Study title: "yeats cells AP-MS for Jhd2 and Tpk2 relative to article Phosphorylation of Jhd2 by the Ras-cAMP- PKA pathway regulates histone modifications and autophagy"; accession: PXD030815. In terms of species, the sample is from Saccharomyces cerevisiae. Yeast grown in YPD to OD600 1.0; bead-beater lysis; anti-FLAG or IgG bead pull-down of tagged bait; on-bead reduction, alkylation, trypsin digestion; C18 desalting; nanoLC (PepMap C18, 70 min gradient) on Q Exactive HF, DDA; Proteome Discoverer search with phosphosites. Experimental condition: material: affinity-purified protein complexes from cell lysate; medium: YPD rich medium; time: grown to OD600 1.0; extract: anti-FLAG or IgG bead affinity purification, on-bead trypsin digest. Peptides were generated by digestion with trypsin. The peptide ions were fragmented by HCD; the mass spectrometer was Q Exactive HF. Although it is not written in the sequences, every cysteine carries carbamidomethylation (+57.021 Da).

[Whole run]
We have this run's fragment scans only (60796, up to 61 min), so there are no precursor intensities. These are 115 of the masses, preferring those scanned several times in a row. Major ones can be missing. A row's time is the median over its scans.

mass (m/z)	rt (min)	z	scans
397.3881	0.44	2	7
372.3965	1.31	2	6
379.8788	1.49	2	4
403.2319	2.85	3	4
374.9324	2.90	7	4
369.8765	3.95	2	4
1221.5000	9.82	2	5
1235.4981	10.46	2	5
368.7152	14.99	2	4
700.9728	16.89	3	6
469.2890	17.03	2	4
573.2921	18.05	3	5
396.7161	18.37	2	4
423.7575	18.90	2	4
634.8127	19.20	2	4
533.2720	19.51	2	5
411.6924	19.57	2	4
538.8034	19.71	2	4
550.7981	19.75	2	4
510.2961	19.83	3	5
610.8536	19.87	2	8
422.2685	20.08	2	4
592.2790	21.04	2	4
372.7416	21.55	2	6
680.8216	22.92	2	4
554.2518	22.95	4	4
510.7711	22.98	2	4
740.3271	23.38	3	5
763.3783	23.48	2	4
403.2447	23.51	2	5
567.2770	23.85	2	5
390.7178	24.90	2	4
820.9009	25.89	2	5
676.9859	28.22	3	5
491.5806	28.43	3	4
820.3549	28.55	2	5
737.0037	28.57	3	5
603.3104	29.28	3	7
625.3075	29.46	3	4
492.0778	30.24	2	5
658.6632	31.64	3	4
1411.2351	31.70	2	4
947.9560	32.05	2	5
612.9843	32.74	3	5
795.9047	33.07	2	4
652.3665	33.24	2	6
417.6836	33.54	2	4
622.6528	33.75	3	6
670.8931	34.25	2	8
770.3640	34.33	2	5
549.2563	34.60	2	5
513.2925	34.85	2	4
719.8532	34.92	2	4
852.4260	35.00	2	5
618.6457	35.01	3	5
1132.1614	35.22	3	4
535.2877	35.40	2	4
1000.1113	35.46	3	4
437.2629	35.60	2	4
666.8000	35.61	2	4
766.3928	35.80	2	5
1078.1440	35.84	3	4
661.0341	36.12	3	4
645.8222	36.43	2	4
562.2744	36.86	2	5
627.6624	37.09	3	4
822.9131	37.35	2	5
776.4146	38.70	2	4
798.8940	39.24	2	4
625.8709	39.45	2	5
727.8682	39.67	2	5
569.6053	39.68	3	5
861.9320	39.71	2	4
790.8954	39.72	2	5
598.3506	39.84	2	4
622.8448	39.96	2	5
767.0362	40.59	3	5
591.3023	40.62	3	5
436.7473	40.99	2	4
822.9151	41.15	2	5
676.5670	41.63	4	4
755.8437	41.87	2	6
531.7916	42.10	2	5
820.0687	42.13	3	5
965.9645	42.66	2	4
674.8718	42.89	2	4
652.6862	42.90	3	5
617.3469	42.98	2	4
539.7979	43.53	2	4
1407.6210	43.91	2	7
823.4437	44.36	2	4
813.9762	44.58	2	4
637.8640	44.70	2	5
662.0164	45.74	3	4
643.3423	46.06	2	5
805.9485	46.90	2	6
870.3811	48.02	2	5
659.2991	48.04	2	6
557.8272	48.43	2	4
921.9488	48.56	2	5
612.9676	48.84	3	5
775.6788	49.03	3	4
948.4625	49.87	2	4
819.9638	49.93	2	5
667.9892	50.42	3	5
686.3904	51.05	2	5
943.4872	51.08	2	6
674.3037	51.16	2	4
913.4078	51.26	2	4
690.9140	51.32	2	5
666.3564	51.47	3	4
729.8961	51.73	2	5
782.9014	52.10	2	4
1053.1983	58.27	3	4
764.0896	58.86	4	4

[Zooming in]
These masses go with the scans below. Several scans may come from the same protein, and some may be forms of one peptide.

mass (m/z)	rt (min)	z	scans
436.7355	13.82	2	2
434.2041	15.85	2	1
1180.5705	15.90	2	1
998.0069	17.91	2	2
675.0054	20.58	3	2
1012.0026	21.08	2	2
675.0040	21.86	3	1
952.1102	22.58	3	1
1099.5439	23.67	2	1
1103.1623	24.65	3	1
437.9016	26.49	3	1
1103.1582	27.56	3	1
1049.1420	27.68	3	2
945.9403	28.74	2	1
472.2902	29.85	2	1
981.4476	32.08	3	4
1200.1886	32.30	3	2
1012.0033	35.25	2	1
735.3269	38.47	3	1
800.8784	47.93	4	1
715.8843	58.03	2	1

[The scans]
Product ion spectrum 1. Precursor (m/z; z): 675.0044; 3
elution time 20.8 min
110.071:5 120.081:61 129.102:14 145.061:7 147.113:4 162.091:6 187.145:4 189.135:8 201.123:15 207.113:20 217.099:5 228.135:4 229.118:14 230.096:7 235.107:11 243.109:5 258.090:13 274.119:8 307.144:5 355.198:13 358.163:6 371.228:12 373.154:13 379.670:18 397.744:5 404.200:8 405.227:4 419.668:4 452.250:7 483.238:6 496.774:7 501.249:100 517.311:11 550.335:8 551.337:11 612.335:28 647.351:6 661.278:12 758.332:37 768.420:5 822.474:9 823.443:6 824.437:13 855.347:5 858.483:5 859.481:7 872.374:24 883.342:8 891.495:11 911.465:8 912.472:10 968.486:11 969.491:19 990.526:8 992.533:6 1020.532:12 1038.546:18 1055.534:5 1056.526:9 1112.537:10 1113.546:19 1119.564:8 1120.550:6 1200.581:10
Ranking:
* KLEPSGPIST(+27.99)INPCPPCK (prob. 0.70)
* KLEPSGPIS(+27.99)TINPCPPCK (prob. 0.15)
The doubt is over which residue is modified.
Identified fragments for the first candidate: 129.102 y1-H2O; 145.061 internal SG; 147.113 y1; 201.123 internal IS; 228.135 internal IN; 230.096 internal PC-CO; 258.090 internal PC; 307.144 y2; 355.198 b7++; 371.228 b3; 379.670 y6++; 404.200 y3; 452.250 internal PSGPI; 483.238 y4-H2O; 501.249 y4; 612.335 b6; 661.278 y5; 758.332 y6; 822.474 b8; 855.347 y7-NH3; 872.374 y7; 891.495 b9-H2O; 1020.532 b10-H2O; 1038.546 b10

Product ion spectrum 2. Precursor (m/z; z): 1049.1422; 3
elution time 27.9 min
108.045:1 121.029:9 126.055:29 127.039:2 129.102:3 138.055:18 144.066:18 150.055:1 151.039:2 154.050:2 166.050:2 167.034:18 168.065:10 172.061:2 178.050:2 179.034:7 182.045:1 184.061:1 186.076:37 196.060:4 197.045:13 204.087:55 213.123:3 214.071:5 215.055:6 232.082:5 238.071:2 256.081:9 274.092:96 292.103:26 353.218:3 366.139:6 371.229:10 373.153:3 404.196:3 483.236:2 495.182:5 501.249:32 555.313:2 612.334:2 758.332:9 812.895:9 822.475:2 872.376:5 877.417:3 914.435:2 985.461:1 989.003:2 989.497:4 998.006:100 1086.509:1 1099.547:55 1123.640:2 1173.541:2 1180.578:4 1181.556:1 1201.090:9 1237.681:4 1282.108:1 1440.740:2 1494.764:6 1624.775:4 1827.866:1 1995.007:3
Ranking:
* KLEPSGPISTINPCPPCK with O-linked sugar of composition HexNAc2Hex1NeuAc2 (+1150.402 Da); the site is not settled (prob. 0.90)
Identified fragments: 129.102 y1-H2O; 138.055 oxonium HexNAc fragment; 144.066 oxonium HexNAc fragment; 168.065 oxonium HexNAc-2H2O; 186.076 oxonium HexNAc-H2O; 204.087 oxonium HexNAc; 274.092 oxonium NeuAc-H2O; 292.103 oxonium NeuAc; 353.218 b3-H2O; 366.139 oxonium HexHexNAc; 371.229 b3; 404.196 y3; 483.236 y4-H2O; 501.249 y4; 555.313 b5; 612.334 b6; 758.332 y6; 812.895 y15++; 822.475 b8; 872.376 y7; 877.417 y16++; 985.461 y8; 998.006 Y0++; 1086.509 y9; 1099.547 Y1++; 1123.640 b11; 1173.541 y10; 1237.681 b12; 1494.764 b14; 1624.775 y15; 1995.007 Y0

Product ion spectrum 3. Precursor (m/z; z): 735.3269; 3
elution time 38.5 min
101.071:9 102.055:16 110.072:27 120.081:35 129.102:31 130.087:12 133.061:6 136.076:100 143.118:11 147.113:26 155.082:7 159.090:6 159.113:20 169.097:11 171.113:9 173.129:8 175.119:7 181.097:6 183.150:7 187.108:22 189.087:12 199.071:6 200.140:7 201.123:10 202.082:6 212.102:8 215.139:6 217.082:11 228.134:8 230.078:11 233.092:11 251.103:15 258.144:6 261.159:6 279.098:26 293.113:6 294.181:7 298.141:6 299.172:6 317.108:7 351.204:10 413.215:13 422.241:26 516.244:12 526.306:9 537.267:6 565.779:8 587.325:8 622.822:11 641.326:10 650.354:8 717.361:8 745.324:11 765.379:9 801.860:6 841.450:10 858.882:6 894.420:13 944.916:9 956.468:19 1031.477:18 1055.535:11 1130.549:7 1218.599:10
Ranking:
* VSEGDNLDEDVHEDLDAGFK (prob. 0.99)
Identified fragments: 102.055 imm E; 110.072 imm H; 120.081 imm F; 129.102 y1-H2O; 130.087 y1-NH3; 147.113 y1; 159.113 a2; 169.097 b2-H2O; 187.108 b2; 294.181 y2; 298.141 b3-H2O; 351.204 y3; 422.241 y4; 516.244 y9++; 537.267 y5; 565.779 y10++; 650.354 y6; 745.324 y13++; 765.379 y7; 858.882 y15++; 894.420 y8; 944.916 y17++; 1031.477 y9; 1130.549 y10

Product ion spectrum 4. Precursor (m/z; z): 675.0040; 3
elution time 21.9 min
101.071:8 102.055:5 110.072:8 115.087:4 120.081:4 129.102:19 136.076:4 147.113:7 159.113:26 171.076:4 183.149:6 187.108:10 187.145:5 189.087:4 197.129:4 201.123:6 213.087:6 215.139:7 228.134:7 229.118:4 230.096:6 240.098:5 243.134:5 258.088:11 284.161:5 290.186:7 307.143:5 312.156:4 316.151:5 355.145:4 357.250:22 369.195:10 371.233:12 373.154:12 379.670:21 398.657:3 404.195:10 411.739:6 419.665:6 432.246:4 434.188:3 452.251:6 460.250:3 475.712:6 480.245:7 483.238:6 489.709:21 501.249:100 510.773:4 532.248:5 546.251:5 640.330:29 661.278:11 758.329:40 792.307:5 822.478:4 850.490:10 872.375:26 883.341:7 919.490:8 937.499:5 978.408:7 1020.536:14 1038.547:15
Ranking:
* KLEPS(+27.99)GPISTINPCPPCK (prob. 0.70)
* KLEPSGPIS(+27.99)TINPCPPCK (prob. 0.15)
The doubt is over which residue is modified.
Identified fragments for the first candidate: 102.055 imm E; 129.102 y1-H2O; 147.113 y1; 171.076 internal ST-H2O; 187.145 internal TI-CO; 189.087 internal ST; 197.129 internal TI-H2O; 201.123 internal IS; 213.087 internal PS(+27.99); 215.139 internal TI; 228.134 internal IN; 243.134 internal LE; 307.143 y2; 312.156 b6-NH3++; 355.145 internal PCP; 369.195 b7++; 371.233 b3; 379.670 y6++; 404.195 y3; 460.250 b9-H2O++; 480.245 internal PS(+27.99)GPI; 483.238 y4-H2O; 501.249 y4; 510.773 b10-H2O++; 640.330 b6; 661.278 y5; 758.329 y6; 872.375 y7; 919.490 b9-H2O; 937.499 b9; 1020.536 b10-H2O; 1038.547 b10

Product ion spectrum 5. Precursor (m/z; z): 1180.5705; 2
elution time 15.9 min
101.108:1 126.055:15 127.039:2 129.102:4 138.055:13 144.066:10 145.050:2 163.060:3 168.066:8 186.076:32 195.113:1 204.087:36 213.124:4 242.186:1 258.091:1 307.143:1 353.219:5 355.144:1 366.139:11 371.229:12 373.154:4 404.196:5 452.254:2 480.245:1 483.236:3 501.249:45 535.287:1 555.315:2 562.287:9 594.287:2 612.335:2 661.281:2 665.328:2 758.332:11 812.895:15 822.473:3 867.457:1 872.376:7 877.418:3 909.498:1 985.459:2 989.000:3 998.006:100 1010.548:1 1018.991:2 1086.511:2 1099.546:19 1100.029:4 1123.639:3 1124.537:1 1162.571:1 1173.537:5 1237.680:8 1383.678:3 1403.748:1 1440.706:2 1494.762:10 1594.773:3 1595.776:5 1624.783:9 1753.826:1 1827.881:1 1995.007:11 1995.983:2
Ranking:
* KLEPSGPISTINPCPPCK + O-linked sugar of composition HexNAc1Hex1 (+365.132 Da) (site open) (prob. 0.90)
Identified fragments: 101.108 a1; 129.102 y1-H2O; 138.055 oxonium HexNAc fragment; 144.066 oxonium HexNAc fragment; 168.066 oxonium HexNAc-2H2O; 186.076 oxonium HexNAc-H2O; 195.113 internal PP; 204.087 oxonium HexNAc; 242.186 b2; 258.091 internal PC; 307.143 y2; 353.219 b3-H2O; 355.144 internal PCP; 366.139 oxonium HexHexNAc; 371.229 b3; 404.196 y3; 452.254 internal PSGPI; 483.236 y4-H2O; 501.249 y4; 555.315 b5; 612.335 b6; 661.281 y5; 758.332 y6; 812.895 y15++; 822.473 b8; 872.376 y7; 877.418 y16++; 909.498 b9; 985.459 y8; 998.006 Y0++; 1010.548 b10; 1086.511 y9; 1099.546 Y1++; 1123.639 b11; 1173.537 y10; 1237.680 b12; 1383.678 y12; 1440.706 y13; 1494.762 b14; 1624.783 y15; 1753.826 y16; 1995.007 Y0

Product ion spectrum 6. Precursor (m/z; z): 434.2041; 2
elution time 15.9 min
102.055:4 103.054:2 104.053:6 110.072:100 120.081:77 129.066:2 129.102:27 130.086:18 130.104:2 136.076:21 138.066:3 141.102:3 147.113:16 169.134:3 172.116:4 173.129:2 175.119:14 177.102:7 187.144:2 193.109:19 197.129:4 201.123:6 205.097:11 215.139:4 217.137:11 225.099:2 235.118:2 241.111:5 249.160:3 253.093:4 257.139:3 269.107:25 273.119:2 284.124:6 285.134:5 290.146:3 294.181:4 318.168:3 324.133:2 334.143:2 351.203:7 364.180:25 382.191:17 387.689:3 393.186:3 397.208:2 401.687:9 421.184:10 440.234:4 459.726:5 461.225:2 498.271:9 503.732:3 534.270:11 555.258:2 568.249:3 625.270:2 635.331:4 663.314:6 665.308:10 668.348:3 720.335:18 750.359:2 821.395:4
Ranking:
* FGELMDR (prob. 0.99)
Identified fragments: 102.055 imm E; 104.053 imm M; 120.081 imm F; 175.119 y1; 177.102 a2; 205.097 b2; 273.119 y2-NH3; 290.146 y2; 334.143 b3; 421.184 y3; 534.270 y4; 663.314 y5; 720.335 y6

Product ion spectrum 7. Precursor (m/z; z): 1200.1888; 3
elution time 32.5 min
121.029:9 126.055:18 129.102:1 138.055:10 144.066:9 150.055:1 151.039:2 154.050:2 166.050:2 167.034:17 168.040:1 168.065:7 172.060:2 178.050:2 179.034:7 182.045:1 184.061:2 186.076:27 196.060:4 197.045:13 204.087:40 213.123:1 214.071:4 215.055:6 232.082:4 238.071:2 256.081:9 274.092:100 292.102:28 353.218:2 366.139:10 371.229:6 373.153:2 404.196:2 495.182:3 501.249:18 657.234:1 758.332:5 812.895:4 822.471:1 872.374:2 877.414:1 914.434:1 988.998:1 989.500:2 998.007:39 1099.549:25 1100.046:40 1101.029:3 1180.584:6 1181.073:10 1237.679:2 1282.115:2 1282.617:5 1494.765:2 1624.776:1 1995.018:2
Ranking:
* KLEPSGPISTINPCPPCK and O-linked sugar of composition HexNAc2Hex2NeuAc3 (+1603.551 Da), position not fixed by the fragments (prob. 0.90)
Identified fragments: 129.102 y1-H2O; 138.055 oxonium HexNAc fragment; 144.066 oxonium HexNAc fragment; 168.065 oxonium HexNAc-2H2O; 186.076 oxonium HexNAc-H2O; 204.087 oxonium HexNAc; 274.092 oxonium NeuAc-H2O; 292.102 oxonium NeuAc; 353.218 b3-H2O; 366.139 oxonium HexHexNAc; 371.229 b3; 404.196 y3; 501.249 y4; 657.234 oxonium HexHexNAcNeuAc; 758.332 y6; 812.895 y15++; 822.471 b8; 872.374 y7; 877.414 y16++; 998.007 Y0++; 1099.549 Y1++; 1100.046 Y1++ 13C; 1237.679 b12; 1494.765 b14; 1624.776 y15; 1995.018 Y0

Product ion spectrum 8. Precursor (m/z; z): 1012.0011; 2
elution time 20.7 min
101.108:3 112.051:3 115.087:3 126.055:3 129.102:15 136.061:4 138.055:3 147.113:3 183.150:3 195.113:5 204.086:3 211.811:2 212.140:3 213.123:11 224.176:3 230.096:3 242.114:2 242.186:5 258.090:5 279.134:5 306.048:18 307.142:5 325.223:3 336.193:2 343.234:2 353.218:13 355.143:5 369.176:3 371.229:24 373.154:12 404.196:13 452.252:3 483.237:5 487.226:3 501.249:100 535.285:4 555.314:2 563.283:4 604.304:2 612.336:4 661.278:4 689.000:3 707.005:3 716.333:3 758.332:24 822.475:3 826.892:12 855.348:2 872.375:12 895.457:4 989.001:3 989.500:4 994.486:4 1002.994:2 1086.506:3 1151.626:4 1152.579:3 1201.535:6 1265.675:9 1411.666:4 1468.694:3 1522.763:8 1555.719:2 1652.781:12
Ranking:
* KLEPSGPIS(+27.99)TINPCPPCK (prob. 0.85)
Identified fragments: 101.108 a1; 129.102 y1-H2O; 147.113 y1; 195.113 internal PP; 224.176 b2-H2O; 230.096 internal PC-CO; 242.114 internal PSG; 242.186 b2; 258.090 internal PC; 307.142 y2; 343.234 a3; 353.218 b3-H2O; 355.143 internal PCP; 371.229 b3; 404.196 y3; 452.252 internal PSGPI; 483.237 y4-H2O; 501.249 y4; 555.314 b5; 612.336 b6; 661.278 y5; 758.332 y6; 822.475 b8; 826.892 y15++; 855.348 y7-NH3; 872.375 y7; 1002.994 precursor-H2O++; 1086.506 y9; 1151.626 b11; 1201.535 y10; 1265.675 b12; 1411.666 y12; 1468.694 y13; 1522.763 b14; 1555.719 y14; 1652.781 y15

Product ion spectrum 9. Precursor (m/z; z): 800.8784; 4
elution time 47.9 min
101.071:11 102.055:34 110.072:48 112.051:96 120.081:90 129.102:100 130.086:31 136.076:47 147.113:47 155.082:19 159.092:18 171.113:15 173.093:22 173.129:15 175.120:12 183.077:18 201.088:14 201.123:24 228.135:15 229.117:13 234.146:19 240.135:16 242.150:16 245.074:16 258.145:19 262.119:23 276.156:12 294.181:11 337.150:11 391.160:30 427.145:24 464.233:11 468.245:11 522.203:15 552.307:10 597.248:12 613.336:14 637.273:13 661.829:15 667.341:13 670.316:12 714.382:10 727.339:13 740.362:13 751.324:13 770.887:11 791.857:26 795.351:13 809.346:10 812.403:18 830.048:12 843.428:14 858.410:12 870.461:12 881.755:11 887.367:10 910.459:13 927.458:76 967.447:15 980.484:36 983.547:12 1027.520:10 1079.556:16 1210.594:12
Ranking:
* KEALEEGIIHSDFATFEDEEDDKYIEK (prob. 0.90)
Identified fragments: 102.055 imm E; 110.072 imm H; 120.081 imm F; 129.102 y1-H2O; 130.086 y1-NH3; 136.076 imm Y; 147.113 y1; 240.135 b2-H2O; 258.145 b2; 276.156 y2; 552.307 y4; 661.829 b12++; 770.887 b14++; 812.403 b15-H2O++; 870.461 b8; 910.459 y7; 983.547 b9

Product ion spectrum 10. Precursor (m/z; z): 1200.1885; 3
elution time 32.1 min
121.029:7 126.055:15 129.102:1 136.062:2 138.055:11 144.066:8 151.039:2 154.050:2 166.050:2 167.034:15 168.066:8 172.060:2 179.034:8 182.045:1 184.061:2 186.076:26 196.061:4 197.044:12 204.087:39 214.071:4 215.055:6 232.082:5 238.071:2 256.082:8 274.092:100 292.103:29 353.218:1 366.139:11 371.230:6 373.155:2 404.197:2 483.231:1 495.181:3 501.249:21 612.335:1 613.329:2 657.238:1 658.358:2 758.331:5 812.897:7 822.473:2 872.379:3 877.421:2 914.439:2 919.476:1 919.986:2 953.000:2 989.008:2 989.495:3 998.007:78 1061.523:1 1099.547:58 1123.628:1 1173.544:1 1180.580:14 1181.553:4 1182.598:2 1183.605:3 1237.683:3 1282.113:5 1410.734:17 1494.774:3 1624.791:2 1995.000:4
Ranking:
* KLEPSGPISTINPCPPCK and O-linked sugar of composition HexNAc2Hex2NeuAc3 (+1603.551 Da), position not fixed by the fragments (prob. 0.90)
Identified fragments: 129.102 y1-H2O; 138.055 oxonium HexNAc fragment; 144.066 oxonium HexNAc fragment; 168.066 oxonium HexNAc-2H2O; 186.076 oxonium HexNAc-H2O; 204.087 oxonium HexNAc; 274.092 oxonium NeuAc-H2O; 292.103 oxonium NeuAc; 353.218 b3-H2O; 366.139 oxonium HexHexNAc; 371.230 b3; 404.197 y3; 501.249 y4; 612.335 b6; 657.238 oxonium HexHexNAcNeuAc; 758.331 y6; 812.897 y15++; 822.473 b8; 872.379 y7; 877.421 y16++; 998.007 Y0++; 1099.547 Y1++; 1123.628 b11; 1173.544 y10; 1237.683 b12; 1494.774 b14; 1624.791 y15; 1995.000 Y0

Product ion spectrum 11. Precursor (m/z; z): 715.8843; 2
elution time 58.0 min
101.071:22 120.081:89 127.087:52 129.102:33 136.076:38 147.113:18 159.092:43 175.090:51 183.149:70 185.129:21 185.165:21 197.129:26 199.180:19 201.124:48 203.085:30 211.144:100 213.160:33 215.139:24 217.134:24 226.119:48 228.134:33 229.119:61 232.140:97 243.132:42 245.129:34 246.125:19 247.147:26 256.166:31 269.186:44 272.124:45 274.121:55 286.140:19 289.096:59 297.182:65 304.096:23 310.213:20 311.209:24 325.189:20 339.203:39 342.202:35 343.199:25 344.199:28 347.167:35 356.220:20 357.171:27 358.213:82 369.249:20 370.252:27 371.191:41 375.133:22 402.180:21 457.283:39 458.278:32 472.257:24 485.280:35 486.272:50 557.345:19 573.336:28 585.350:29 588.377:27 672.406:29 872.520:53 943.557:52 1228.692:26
Ranking:
* AMGDLASLVLLN(+0.98)GR (prob. 0.99)
Identified fragments: 175.090 a2; 203.085 b2; 232.140 y2; 347.167 y3; 375.133 b4; 573.336 y5; 672.406 y6; 872.520 y8; 943.557 y9; 1228.692 y12

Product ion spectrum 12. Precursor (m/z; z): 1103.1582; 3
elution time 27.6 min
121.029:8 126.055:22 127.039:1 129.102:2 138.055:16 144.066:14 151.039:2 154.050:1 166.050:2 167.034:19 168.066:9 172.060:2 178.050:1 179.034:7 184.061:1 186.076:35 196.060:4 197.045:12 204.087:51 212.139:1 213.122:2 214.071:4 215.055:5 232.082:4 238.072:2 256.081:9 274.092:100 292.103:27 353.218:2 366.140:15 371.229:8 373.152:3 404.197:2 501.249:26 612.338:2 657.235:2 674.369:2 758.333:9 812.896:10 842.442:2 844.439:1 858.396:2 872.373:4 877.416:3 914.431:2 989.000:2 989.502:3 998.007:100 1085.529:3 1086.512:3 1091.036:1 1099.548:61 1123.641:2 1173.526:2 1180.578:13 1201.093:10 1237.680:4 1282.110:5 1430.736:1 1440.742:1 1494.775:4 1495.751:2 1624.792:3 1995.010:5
Ranking:
* KLEPSGPISTINPCPPCK with O-linked sugar of composition HexNAc2Hex2NeuAc2 (+1312.455 Da) (unlocalised) (prob. 0.90)
Identified fragments: 129.102 y1-H2O; 138.055 oxonium HexNAc fragment; 144.066 oxonium HexNAc fragment; 168.066 oxonium HexNAc-2H2O; 186.076 oxonium HexNAc-H2O; 204.087 oxonium HexNAc; 274.092 oxonium NeuAc-H2O; 292.103 oxonium NeuAc; 353.218 b3-H2O; 366.140 oxonium HexHexNAc; 371.229 b3; 404.197 y3; 501.249 y4; 612.338 b6; 657.235 oxonium HexHexNAcNeuAc; 758.333 y6; 812.896 y15++; 872.373 y7; 877.416 y16++; 998.007 Y0++; 1086.512 y9; 1099.548 Y1++; 1123.641 b11; 1173.526 y10; 1237.680 b12; 1494.775 b14; 1624.792 y15; 1995.010 Y0

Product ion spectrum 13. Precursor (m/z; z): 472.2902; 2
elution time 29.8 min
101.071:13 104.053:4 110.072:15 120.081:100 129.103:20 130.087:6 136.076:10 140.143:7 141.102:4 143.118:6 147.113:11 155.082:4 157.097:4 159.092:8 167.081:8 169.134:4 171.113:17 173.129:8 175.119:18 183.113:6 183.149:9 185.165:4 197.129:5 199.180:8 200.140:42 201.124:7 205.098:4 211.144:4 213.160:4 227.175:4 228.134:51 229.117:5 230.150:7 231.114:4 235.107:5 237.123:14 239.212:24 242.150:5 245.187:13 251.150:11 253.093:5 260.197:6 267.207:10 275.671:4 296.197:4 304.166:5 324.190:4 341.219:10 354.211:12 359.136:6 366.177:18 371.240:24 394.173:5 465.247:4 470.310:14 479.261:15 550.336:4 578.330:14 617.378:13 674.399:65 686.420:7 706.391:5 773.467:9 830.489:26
Ranking:
* LGVGFVPVR (prob. 0.99)
Identified fragments: 120.081 imm F; 143.118 a2; 171.113 b2; 175.119 y1; 296.197 internal VPV; 304.166 internal VGF; 354.211 y3-NH3; 371.240 y3; 470.310 y4; 617.378 y5; 674.399 y6; 773.467 y7; 830.489 y8

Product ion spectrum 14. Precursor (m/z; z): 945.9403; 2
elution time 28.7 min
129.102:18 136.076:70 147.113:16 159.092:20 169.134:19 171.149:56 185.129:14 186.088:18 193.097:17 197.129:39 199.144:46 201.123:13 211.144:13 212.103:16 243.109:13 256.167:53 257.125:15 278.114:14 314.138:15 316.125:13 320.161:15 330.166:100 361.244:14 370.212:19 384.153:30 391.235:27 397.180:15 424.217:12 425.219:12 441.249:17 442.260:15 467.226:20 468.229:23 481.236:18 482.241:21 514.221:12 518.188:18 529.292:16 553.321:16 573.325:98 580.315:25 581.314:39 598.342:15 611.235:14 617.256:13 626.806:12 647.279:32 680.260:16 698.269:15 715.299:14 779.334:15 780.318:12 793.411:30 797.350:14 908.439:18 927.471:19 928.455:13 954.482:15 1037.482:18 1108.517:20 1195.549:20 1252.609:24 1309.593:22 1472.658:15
Ranking:
* VVGYYNSAEDGYPDTLK (prob. 0.99)
Identified fragments: 129.102 y1-H2O; 136.076 imm Y; 147.113 y1; 171.149 a2; 199.144 b2; 256.167 b3; 314.138 internal PDT; 320.161 internal VGY; 330.166 internal DTL; 361.244 y3; 384.153 internal GYY; 573.325 y5; 793.411 y7; 908.439 y8; 1037.482 y9; 1108.517 y10; 1195.549 y11; 1309.593 y12; 1472.658 y13

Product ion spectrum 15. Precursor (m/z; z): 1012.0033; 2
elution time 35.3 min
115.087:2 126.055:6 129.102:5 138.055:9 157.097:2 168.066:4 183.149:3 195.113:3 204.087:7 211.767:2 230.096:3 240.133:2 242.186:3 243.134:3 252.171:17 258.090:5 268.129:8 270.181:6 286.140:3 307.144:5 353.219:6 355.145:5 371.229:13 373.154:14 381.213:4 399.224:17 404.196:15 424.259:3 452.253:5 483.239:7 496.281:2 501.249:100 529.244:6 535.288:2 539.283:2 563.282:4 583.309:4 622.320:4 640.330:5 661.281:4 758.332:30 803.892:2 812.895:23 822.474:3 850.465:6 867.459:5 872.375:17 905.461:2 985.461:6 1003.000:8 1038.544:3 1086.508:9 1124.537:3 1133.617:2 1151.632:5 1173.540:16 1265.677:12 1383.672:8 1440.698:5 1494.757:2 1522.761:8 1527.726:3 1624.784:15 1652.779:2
Same precursor as scan 8, but 15 min later. A modification may sit on another residue here, which would move the fragments between the two sites. The peaks in common include that scan's b14, y2, y3, y4, y5, y6, y7 and y9.
Ranking:
* (+27.99)-KLEPSGPISTINPCPPCK (prob. 0.90)
Identified fragments: 129.102 a1; 157.097 b1; 195.113 internal PP; 230.096 internal PC-CO; 242.186 a2; 243.134 internal LE; 252.171 b2-H2O; 258.090 internal PC; 270.181 b2; 307.144 y2; 355.145 internal PCP; 371.229 a3; 381.213 b3-H2O; 399.224 b3; 404.196 y3; 452.253 internal PSGPI; 483.239 y4-H2O; 496.281 b4; 501.249 y4; 539.283 internal PSGPIS; 583.309 b5; 622.320 b6-H2O; 640.330 b6; 661.281 y5; 758.332 y6; 803.892 y15-H2O++; 812.895 y15++; 822.474 a8; 850.465 b8; 872.375 y7; 985.461 y8; 1003.000 precursor-H2O++; 1038.544 b10; 1086.508 y9; 1133.617 b11-H2O; 1151.632 b11; 1173.540 y10; 1265.677 b12; 1383.672 y12; 1440.698 y13; 1494.757 a14; 1522.761 b14; 1527.726 y14; 1624.784 y15

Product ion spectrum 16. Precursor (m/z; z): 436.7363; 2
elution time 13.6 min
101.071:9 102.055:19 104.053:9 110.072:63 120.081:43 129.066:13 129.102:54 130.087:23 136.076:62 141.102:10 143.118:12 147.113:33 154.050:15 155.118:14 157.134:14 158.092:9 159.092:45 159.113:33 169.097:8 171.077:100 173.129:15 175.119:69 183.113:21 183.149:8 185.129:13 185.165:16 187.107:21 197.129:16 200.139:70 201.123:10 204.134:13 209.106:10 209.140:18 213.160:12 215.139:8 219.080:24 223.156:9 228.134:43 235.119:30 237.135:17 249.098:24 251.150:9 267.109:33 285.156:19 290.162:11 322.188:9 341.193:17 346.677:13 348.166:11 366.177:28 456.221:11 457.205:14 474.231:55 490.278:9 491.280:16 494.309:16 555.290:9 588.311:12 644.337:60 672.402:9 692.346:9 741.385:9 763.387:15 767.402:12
Ranking:
* NLGLPSDR with an M+1 precursor (prob. 0.95)
Identified fragments: 158.092 y1-NH3; 175.119 y1; 200.139 a2; 228.134 b2; 285.156 b3; 456.221 y4-H2O; 457.205 y4-NH3; 474.231 y4; 644.337 y6

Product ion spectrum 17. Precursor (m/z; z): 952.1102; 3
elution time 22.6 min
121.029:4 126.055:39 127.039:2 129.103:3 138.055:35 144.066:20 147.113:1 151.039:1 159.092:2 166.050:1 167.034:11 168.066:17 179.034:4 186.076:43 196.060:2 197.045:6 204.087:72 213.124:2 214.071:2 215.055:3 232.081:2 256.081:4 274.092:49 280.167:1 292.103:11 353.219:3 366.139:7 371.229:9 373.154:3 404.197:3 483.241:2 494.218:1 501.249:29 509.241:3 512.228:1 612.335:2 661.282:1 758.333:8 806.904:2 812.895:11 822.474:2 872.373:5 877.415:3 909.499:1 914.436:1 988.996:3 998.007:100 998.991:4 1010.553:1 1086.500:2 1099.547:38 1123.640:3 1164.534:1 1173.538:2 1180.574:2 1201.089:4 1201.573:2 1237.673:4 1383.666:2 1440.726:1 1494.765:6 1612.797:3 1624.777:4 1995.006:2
Ranking:
* KLEPSGPISTINPCPPCK + O-linked sugar of composition HexNAc2Hex1NeuAc1 (+859.307 Da) (site open) (prob. 0.90)
Identified fragments: 129.103 y1-H2O; 138.055 oxonium HexNAc fragment; 144.066 oxonium HexNAc fragment; 147.113 y1; 168.066 oxonium HexNAc-2H2O; 186.076 oxonium HexNAc-H2O; 204.087 oxonium HexNAc; 274.092 oxonium NeuAc-H2O; 292.103 oxonium NeuAc; 353.219 b3-H2O; 366.139 oxonium HexHexNAc; 371.229 b3; 404.197 y3; 483.241 y4-H2O; 501.249 y4; 612.335 b6; 661.282 y5; 758.333 y6; 812.895 y15++; 822.474 b8; 872.373 y7; 877.415 y16++; 909.499 b9; 998.007 Y0++; 1010.553 b10; 1086.500 y9; 1099.547 Y1++; 1123.640 b11; 1173.538 y10; 1237.673 b12; 1383.666 y12; 1494.765 b14; 1624.777 y15; 1995.006 Y0

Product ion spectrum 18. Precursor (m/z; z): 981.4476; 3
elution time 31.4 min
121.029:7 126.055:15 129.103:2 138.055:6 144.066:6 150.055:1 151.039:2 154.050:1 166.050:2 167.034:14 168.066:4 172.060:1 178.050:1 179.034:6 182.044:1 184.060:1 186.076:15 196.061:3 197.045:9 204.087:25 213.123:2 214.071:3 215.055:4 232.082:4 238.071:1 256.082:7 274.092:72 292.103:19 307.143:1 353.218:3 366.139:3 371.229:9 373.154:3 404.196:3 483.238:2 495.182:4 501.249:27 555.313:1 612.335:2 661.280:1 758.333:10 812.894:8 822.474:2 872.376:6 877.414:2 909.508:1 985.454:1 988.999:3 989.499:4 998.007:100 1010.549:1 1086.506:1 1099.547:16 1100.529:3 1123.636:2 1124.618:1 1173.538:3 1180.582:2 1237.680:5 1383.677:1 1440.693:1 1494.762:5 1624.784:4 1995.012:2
Ranking:
* KLEPSGPISTINPCPPCK, carrying O-linked sugar of composition HexNAc1Hex1NeuAc2 (+947.323 Da) at an undetermined site (prob. 0.90)
Identified fragments: 129.103 y1-H2O; 138.055 oxonium HexNAc fragment; 144.066 oxonium HexNAc fragment; 168.066 oxonium HexNAc-2H2O; 186.076 oxonium HexNAc-H2O; 204.087 oxonium HexNAc; 274.092 oxonium NeuAc-H2O; 292.103 oxonium NeuAc; 307.143 y2; 353.218 b3-H2O; 366.139 oxonium HexHexNAc; 371.229 b3; 404.196 y3; 483.238 y4-H2O; 501.249 y4; 555.313 b5; 612.335 b6; 661.280 y5; 758.333 y6; 812.894 y15++; 822.474 b8; 872.376 y7; 877.414 y16++; 909.508 b9; 985.454 y8; 998.007 Y0++; 1010.549 b10; 1086.506 y9; 1099.547 Y1++; 1123.636 b11; 1173.538 y10; 1237.680 b12; 1383.677 y12; 1440.693 y13; 1494.762 b14; 1624.784 y15; 1995.012 Y0

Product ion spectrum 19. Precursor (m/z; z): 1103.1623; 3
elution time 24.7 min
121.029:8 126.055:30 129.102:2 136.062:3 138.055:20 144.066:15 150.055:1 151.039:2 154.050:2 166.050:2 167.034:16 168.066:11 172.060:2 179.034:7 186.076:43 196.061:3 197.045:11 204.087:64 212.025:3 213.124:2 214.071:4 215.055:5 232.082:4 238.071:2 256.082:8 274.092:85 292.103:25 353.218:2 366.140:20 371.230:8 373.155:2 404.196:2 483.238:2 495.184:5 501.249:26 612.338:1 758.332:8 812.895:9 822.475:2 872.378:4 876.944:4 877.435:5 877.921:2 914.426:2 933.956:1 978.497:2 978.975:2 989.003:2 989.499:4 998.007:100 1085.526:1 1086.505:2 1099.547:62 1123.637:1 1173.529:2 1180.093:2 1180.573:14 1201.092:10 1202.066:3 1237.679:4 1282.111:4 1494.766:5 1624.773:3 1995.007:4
Ranking:
* KLEPSGPISTINPCPPCK with O-linked sugar of composition HexNAc2Hex2NeuAc2 (+1312.455 Da); the site is not settled (prob. 0.90)
Identified fragments: 129.102 y1-H2O; 138.055 oxonium HexNAc fragment; 144.066 oxonium HexNAc fragment; 168.066 oxonium HexNAc-2H2O; 186.076 oxonium HexNAc-H2O; 204.087 oxonium HexNAc; 274.092 oxonium NeuAc-H2O; 292.103 oxonium NeuAc; 353.218 b3-H2O; 366.140 oxonium HexHexNAc; 371.230 b3; 404.196 y3; 483.238 y4-H2O; 501.249 y4; 612.338 b6; 758.332 y6; 812.895 y15++; 822.475 b8; 872.378 y7; 933.956 y17++; 998.007 Y0++; 1086.505 y9; 1099.547 Y1++; 1123.637 b11; 1173.529 y10; 1237.679 b12; 1494.766 b14; 1624.773 y15; 1995.007 Y0

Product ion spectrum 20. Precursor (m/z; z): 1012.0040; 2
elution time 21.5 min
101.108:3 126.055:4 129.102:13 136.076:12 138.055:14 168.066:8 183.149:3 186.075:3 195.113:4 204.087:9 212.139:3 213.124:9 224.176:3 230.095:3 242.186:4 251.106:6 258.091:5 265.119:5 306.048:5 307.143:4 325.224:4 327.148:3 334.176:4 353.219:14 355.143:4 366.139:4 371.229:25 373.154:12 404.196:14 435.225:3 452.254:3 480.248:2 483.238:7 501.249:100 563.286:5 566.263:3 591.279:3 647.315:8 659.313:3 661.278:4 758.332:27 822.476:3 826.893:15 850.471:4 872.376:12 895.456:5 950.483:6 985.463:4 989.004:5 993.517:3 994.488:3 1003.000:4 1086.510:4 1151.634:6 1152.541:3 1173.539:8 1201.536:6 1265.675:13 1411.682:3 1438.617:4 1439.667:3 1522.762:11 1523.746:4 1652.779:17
The same precursor as scan 15, but 14 min earlier. A modification may sit on another residue here, which would move the fragments between the two sites. The peaks in common include scan 15's y2, y3, y4, y5, y6, y7, y8 and y9.
Ranking:
* KLEPSGPIS(+27.99)TINPCPPCK (prob. 0.75)
* KLEPS(+27.99)GPISTINPCPPCK (prob. 0.10)
The doubt is over which residue is modified.
Identified fragments for the first candidate: 101.108 a1; 129.102 y1-H2O; 195.113 internal PP; 224.176 b2-H2O; 230.095 internal PC-CO; 242.186 b2; 258.091 internal PC; 307.143 y2; 353.219 b3-H2O; 355.143 internal PCP; 371.229 b3; 404.196 y3; 452.254 internal PSGPI; 483.238 y4-H2O; 501.249 y4; 661.278 y5; 758.332 y6; 822.476 b8; 826.893 y15++; 872.376 y7; 985.463 y8; 1003.000 precursor-H2O++; 1086.510 y9; 1151.634 b11; 1201.536 y10; 1265.675 b12; 1411.682 y12; 1522.762 b14; 1652.779 y15

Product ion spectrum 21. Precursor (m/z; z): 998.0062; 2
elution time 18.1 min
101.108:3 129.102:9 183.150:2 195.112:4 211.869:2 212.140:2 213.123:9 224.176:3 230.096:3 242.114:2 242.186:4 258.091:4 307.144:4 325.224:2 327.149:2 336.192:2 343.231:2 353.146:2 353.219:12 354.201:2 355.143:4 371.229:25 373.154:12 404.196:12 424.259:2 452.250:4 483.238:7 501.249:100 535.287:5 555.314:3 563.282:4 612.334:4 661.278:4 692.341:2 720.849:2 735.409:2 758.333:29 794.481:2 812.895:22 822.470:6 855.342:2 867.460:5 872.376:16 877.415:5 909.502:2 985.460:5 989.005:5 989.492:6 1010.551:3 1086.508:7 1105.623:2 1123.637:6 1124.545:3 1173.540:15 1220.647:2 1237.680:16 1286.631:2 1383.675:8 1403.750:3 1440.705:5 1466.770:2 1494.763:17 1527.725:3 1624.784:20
Compared with scan 8, this peptide measures about 27.99 Da lighter. Shared peaks include scan 8's b8, y2, y3, y4, y5, y6, y7 and y9. Shifted by that mass: that scan's b11 to 1123.637, b12 to 1237.680, b14 to 1494.763, y10 to 1173.540, y12 to 1383.675.
Ranking:
* KLEPSGPISTINPCPPCK (prob. 0.99)
Identified fragments: 101.108 a1; 129.102 y1-H2O; 195.112 internal PP; 224.176 b2-H2O; 230.096 internal PC-CO; 242.114 internal PSG; 242.186 b2; 258.091 internal PC; 307.144 y2; 343.231 a3; 353.219 b3-H2O; 354.201 b3-NH3; 355.143 internal PCP; 371.229 b3; 404.196 y3; 452.250 internal PSGPI; 483.238 y4-H2O; 501.249 y4; 555.314 b5; 612.334 b6; 661.278 y5; 692.341 y12++; 720.849 y13++; 758.333 y6; 794.481 a8; 812.895 y15++; 822.470 b8; 855.342 y7-NH3; 872.376 y7; 877.415 y16++; 909.502 b9; 985.460 y8; 989.005 precursor-H2O++; 989.492 precursor-NH3++; 1010.551 b10; 1086.508 y9; 1105.623 b11-H2O; 1123.637 b11; 1173.540 y10; 1220.647 b12-NH3; 1237.680 b12; 1286.631 y11; 1383.675 y12; 1440.705 y13; 1466.770 a14; 1494.763 b14; 1527.725 y14; 1624.784 y15

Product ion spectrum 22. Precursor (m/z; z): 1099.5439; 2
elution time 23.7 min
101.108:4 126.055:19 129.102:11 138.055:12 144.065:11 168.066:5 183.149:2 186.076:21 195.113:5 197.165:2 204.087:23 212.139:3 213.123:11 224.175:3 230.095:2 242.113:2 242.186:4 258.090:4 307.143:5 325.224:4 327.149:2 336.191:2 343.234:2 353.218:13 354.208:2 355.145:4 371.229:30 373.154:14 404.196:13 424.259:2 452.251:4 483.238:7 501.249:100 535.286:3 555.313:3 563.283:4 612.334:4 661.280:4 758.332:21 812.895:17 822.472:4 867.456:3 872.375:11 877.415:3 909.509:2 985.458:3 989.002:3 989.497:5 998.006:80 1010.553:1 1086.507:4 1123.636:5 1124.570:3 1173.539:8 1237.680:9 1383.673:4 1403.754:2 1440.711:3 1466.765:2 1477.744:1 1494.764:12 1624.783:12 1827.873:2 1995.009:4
Ranking:
* KLEPSGPISTINPCPPCK, carrying O-linked sugar of composition HexNAc1 (+203.079 Da) at an undetermined site (prob. 0.90)
Identified fragments: 101.108 a1; 129.102 y1-H2O; 138.055 oxonium HexNAc fragment; 144.065 oxonium HexNAc fragment; 168.066 oxonium HexNAc-2H2O; 186.076 oxonium HexNAc-H2O; 195.113 internal PP; 204.087 oxonium HexNAc; 224.175 b2-H2O; 230.095 internal PC-CO; 242.113 internal PSG; 242.186 b2; 258.090 internal PC; 307.143 y2; 343.234 a3; 353.218 b3-H2O; 355.145 internal PCP; 371.229 b3; 404.196 y3; 452.251 internal PSGPI; 483.238 y4-H2O; 501.249 y4; 555.313 b5; 612.334 b6; 661.280 y5; 758.332 y6; 812.895 y15++; 822.472 b8; 872.375 y7; 877.415 y16++; 909.509 b9; 985.458 y8; 998.006 Y0++; 1010.553 b10; 1086.507 y9; 1123.636 b11; 1173.539 y10; 1237.680 b12; 1383.673 y12; 1466.765 a14; 1477.744 b14-NH3; 1494.764 b14; 1624.783 y15; 1995.009 Y0

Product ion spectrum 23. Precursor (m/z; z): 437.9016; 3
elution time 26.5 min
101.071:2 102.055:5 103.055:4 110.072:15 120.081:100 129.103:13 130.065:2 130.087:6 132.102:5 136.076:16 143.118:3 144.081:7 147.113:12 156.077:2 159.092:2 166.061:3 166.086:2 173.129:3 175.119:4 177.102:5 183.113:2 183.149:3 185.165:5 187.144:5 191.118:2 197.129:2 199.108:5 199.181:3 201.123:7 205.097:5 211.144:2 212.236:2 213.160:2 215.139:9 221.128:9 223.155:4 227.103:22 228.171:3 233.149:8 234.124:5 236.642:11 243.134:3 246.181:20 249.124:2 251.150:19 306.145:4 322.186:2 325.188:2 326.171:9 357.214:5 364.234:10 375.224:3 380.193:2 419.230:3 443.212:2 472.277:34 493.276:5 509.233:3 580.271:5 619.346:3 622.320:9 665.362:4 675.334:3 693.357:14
Ranking:
* LHLEEAFPEVK (prob. 0.99)
Identified fragments: 102.055 imm E; 110.072 imm H; 120.081 imm F; 129.103 y1-H2O; 130.087 y1-NH3; 147.113 y1; 199.108 internal PE-CO; 215.139 internal LE-CO; 223.155 a2; 227.103 internal PE; 228.171 y2-H2O; 236.642 y4++; 243.134 internal LE; 246.181 y2; 251.150 b2; 326.171 internal PEV; 357.214 y3-H2O; 364.234 b3; 375.224 y3; 380.193 internal HLE; 443.212 internal LEEA; 472.277 y4; 493.276 b4; 509.233 internal HLEE; 619.346 y5; 622.320 b5; 665.362 a6; 693.357 b6

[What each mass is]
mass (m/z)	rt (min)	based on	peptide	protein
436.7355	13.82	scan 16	NLGLPSDR with an M+1 precursor	RPP1
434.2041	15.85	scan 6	FGELMDR	RPP1
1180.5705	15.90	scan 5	KLEPSGPISTINPCPPCK plus O-linked sugar of composition HexNAc1Hex1 (+365.132 Da), site not determined	-
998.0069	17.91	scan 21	KLEPSGPISTINPCPPCK	-
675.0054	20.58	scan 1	KLEPSGPIST(+27.99)INPCPPCK (site uncertain)	-
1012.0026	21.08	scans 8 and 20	KLEPSGPIS(+27.99)TINPCPPCK	-
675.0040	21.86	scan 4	KLEPS(+27.99)GPISTINPCPPCK (site uncertain)	-
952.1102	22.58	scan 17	KLEPSGPISTINPCPPCK plus O-linked sugar of composition HexNAc2Hex1NeuAc1 (+859.307 Da), site not determined	-
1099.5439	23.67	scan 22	KLEPSGPISTINPCPPCK + O-linked sugar of composition HexNAc1 (+203.079 Da) (site open)	-
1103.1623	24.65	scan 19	KLEPSGPISTINPCPPCK, carrying O-linked sugar of composition HexNAc2Hex2NeuAc2 (+1312.455 Da) at an undetermined site	-
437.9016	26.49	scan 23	LHLEEAFPEVK	APT1
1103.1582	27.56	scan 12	KLEPSGPISTINPCPPCK plus O-linked sugar of composition HexNAc2Hex2NeuAc2 (+1312.455 Da), site not determined	-
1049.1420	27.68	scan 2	KLEPSGPISTINPCPPCK with O-linked sugar of composition HexNAc2Hex1NeuAc2 (+1150.402 Da) (unlocalised)	-
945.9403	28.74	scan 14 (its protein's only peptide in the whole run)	VVGYYNSAEDGYPDTLK	NAT3 (rests on one peptide)
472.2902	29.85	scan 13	LGVGFVPVR	APT1
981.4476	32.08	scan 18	KLEPSGPISTINPCPPCK + O-linked sugar of composition HexNAc1Hex1NeuAc2 (+947.323 Da) (site open)	-
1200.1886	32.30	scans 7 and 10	KLEPSGPISTINPCPPCK with O-linked sugar of composition HexNAc2Hex2NeuAc3 (+1603.551 Da) (unlocalised)	-
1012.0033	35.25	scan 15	(+27.99)-KLEPSGPISTINPCPPCK	-
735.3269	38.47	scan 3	VSEGDNLDEDVHEDLDAGFK	DRS1
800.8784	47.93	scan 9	KEALEEGIIHSDFATFEDEEDDKYIEK	NOP2
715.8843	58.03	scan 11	AMGDLASLVLLN(+0.98)GR	RPP1

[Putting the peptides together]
- Scans 6, 11 and 16: 3 peptides of Ribonuclease P/MRP protein subunit RPP1 (RPP1, P38786). These scans cover residues 69-75, 213-220 and 224-237 of its 293 residues.
- Scans 13 and 23: 2 peptides of Adenine phosphoribosyltransferase 1 (APT1, P49435). These scans cover residues 49-59 and 81-89 of its 187 residues.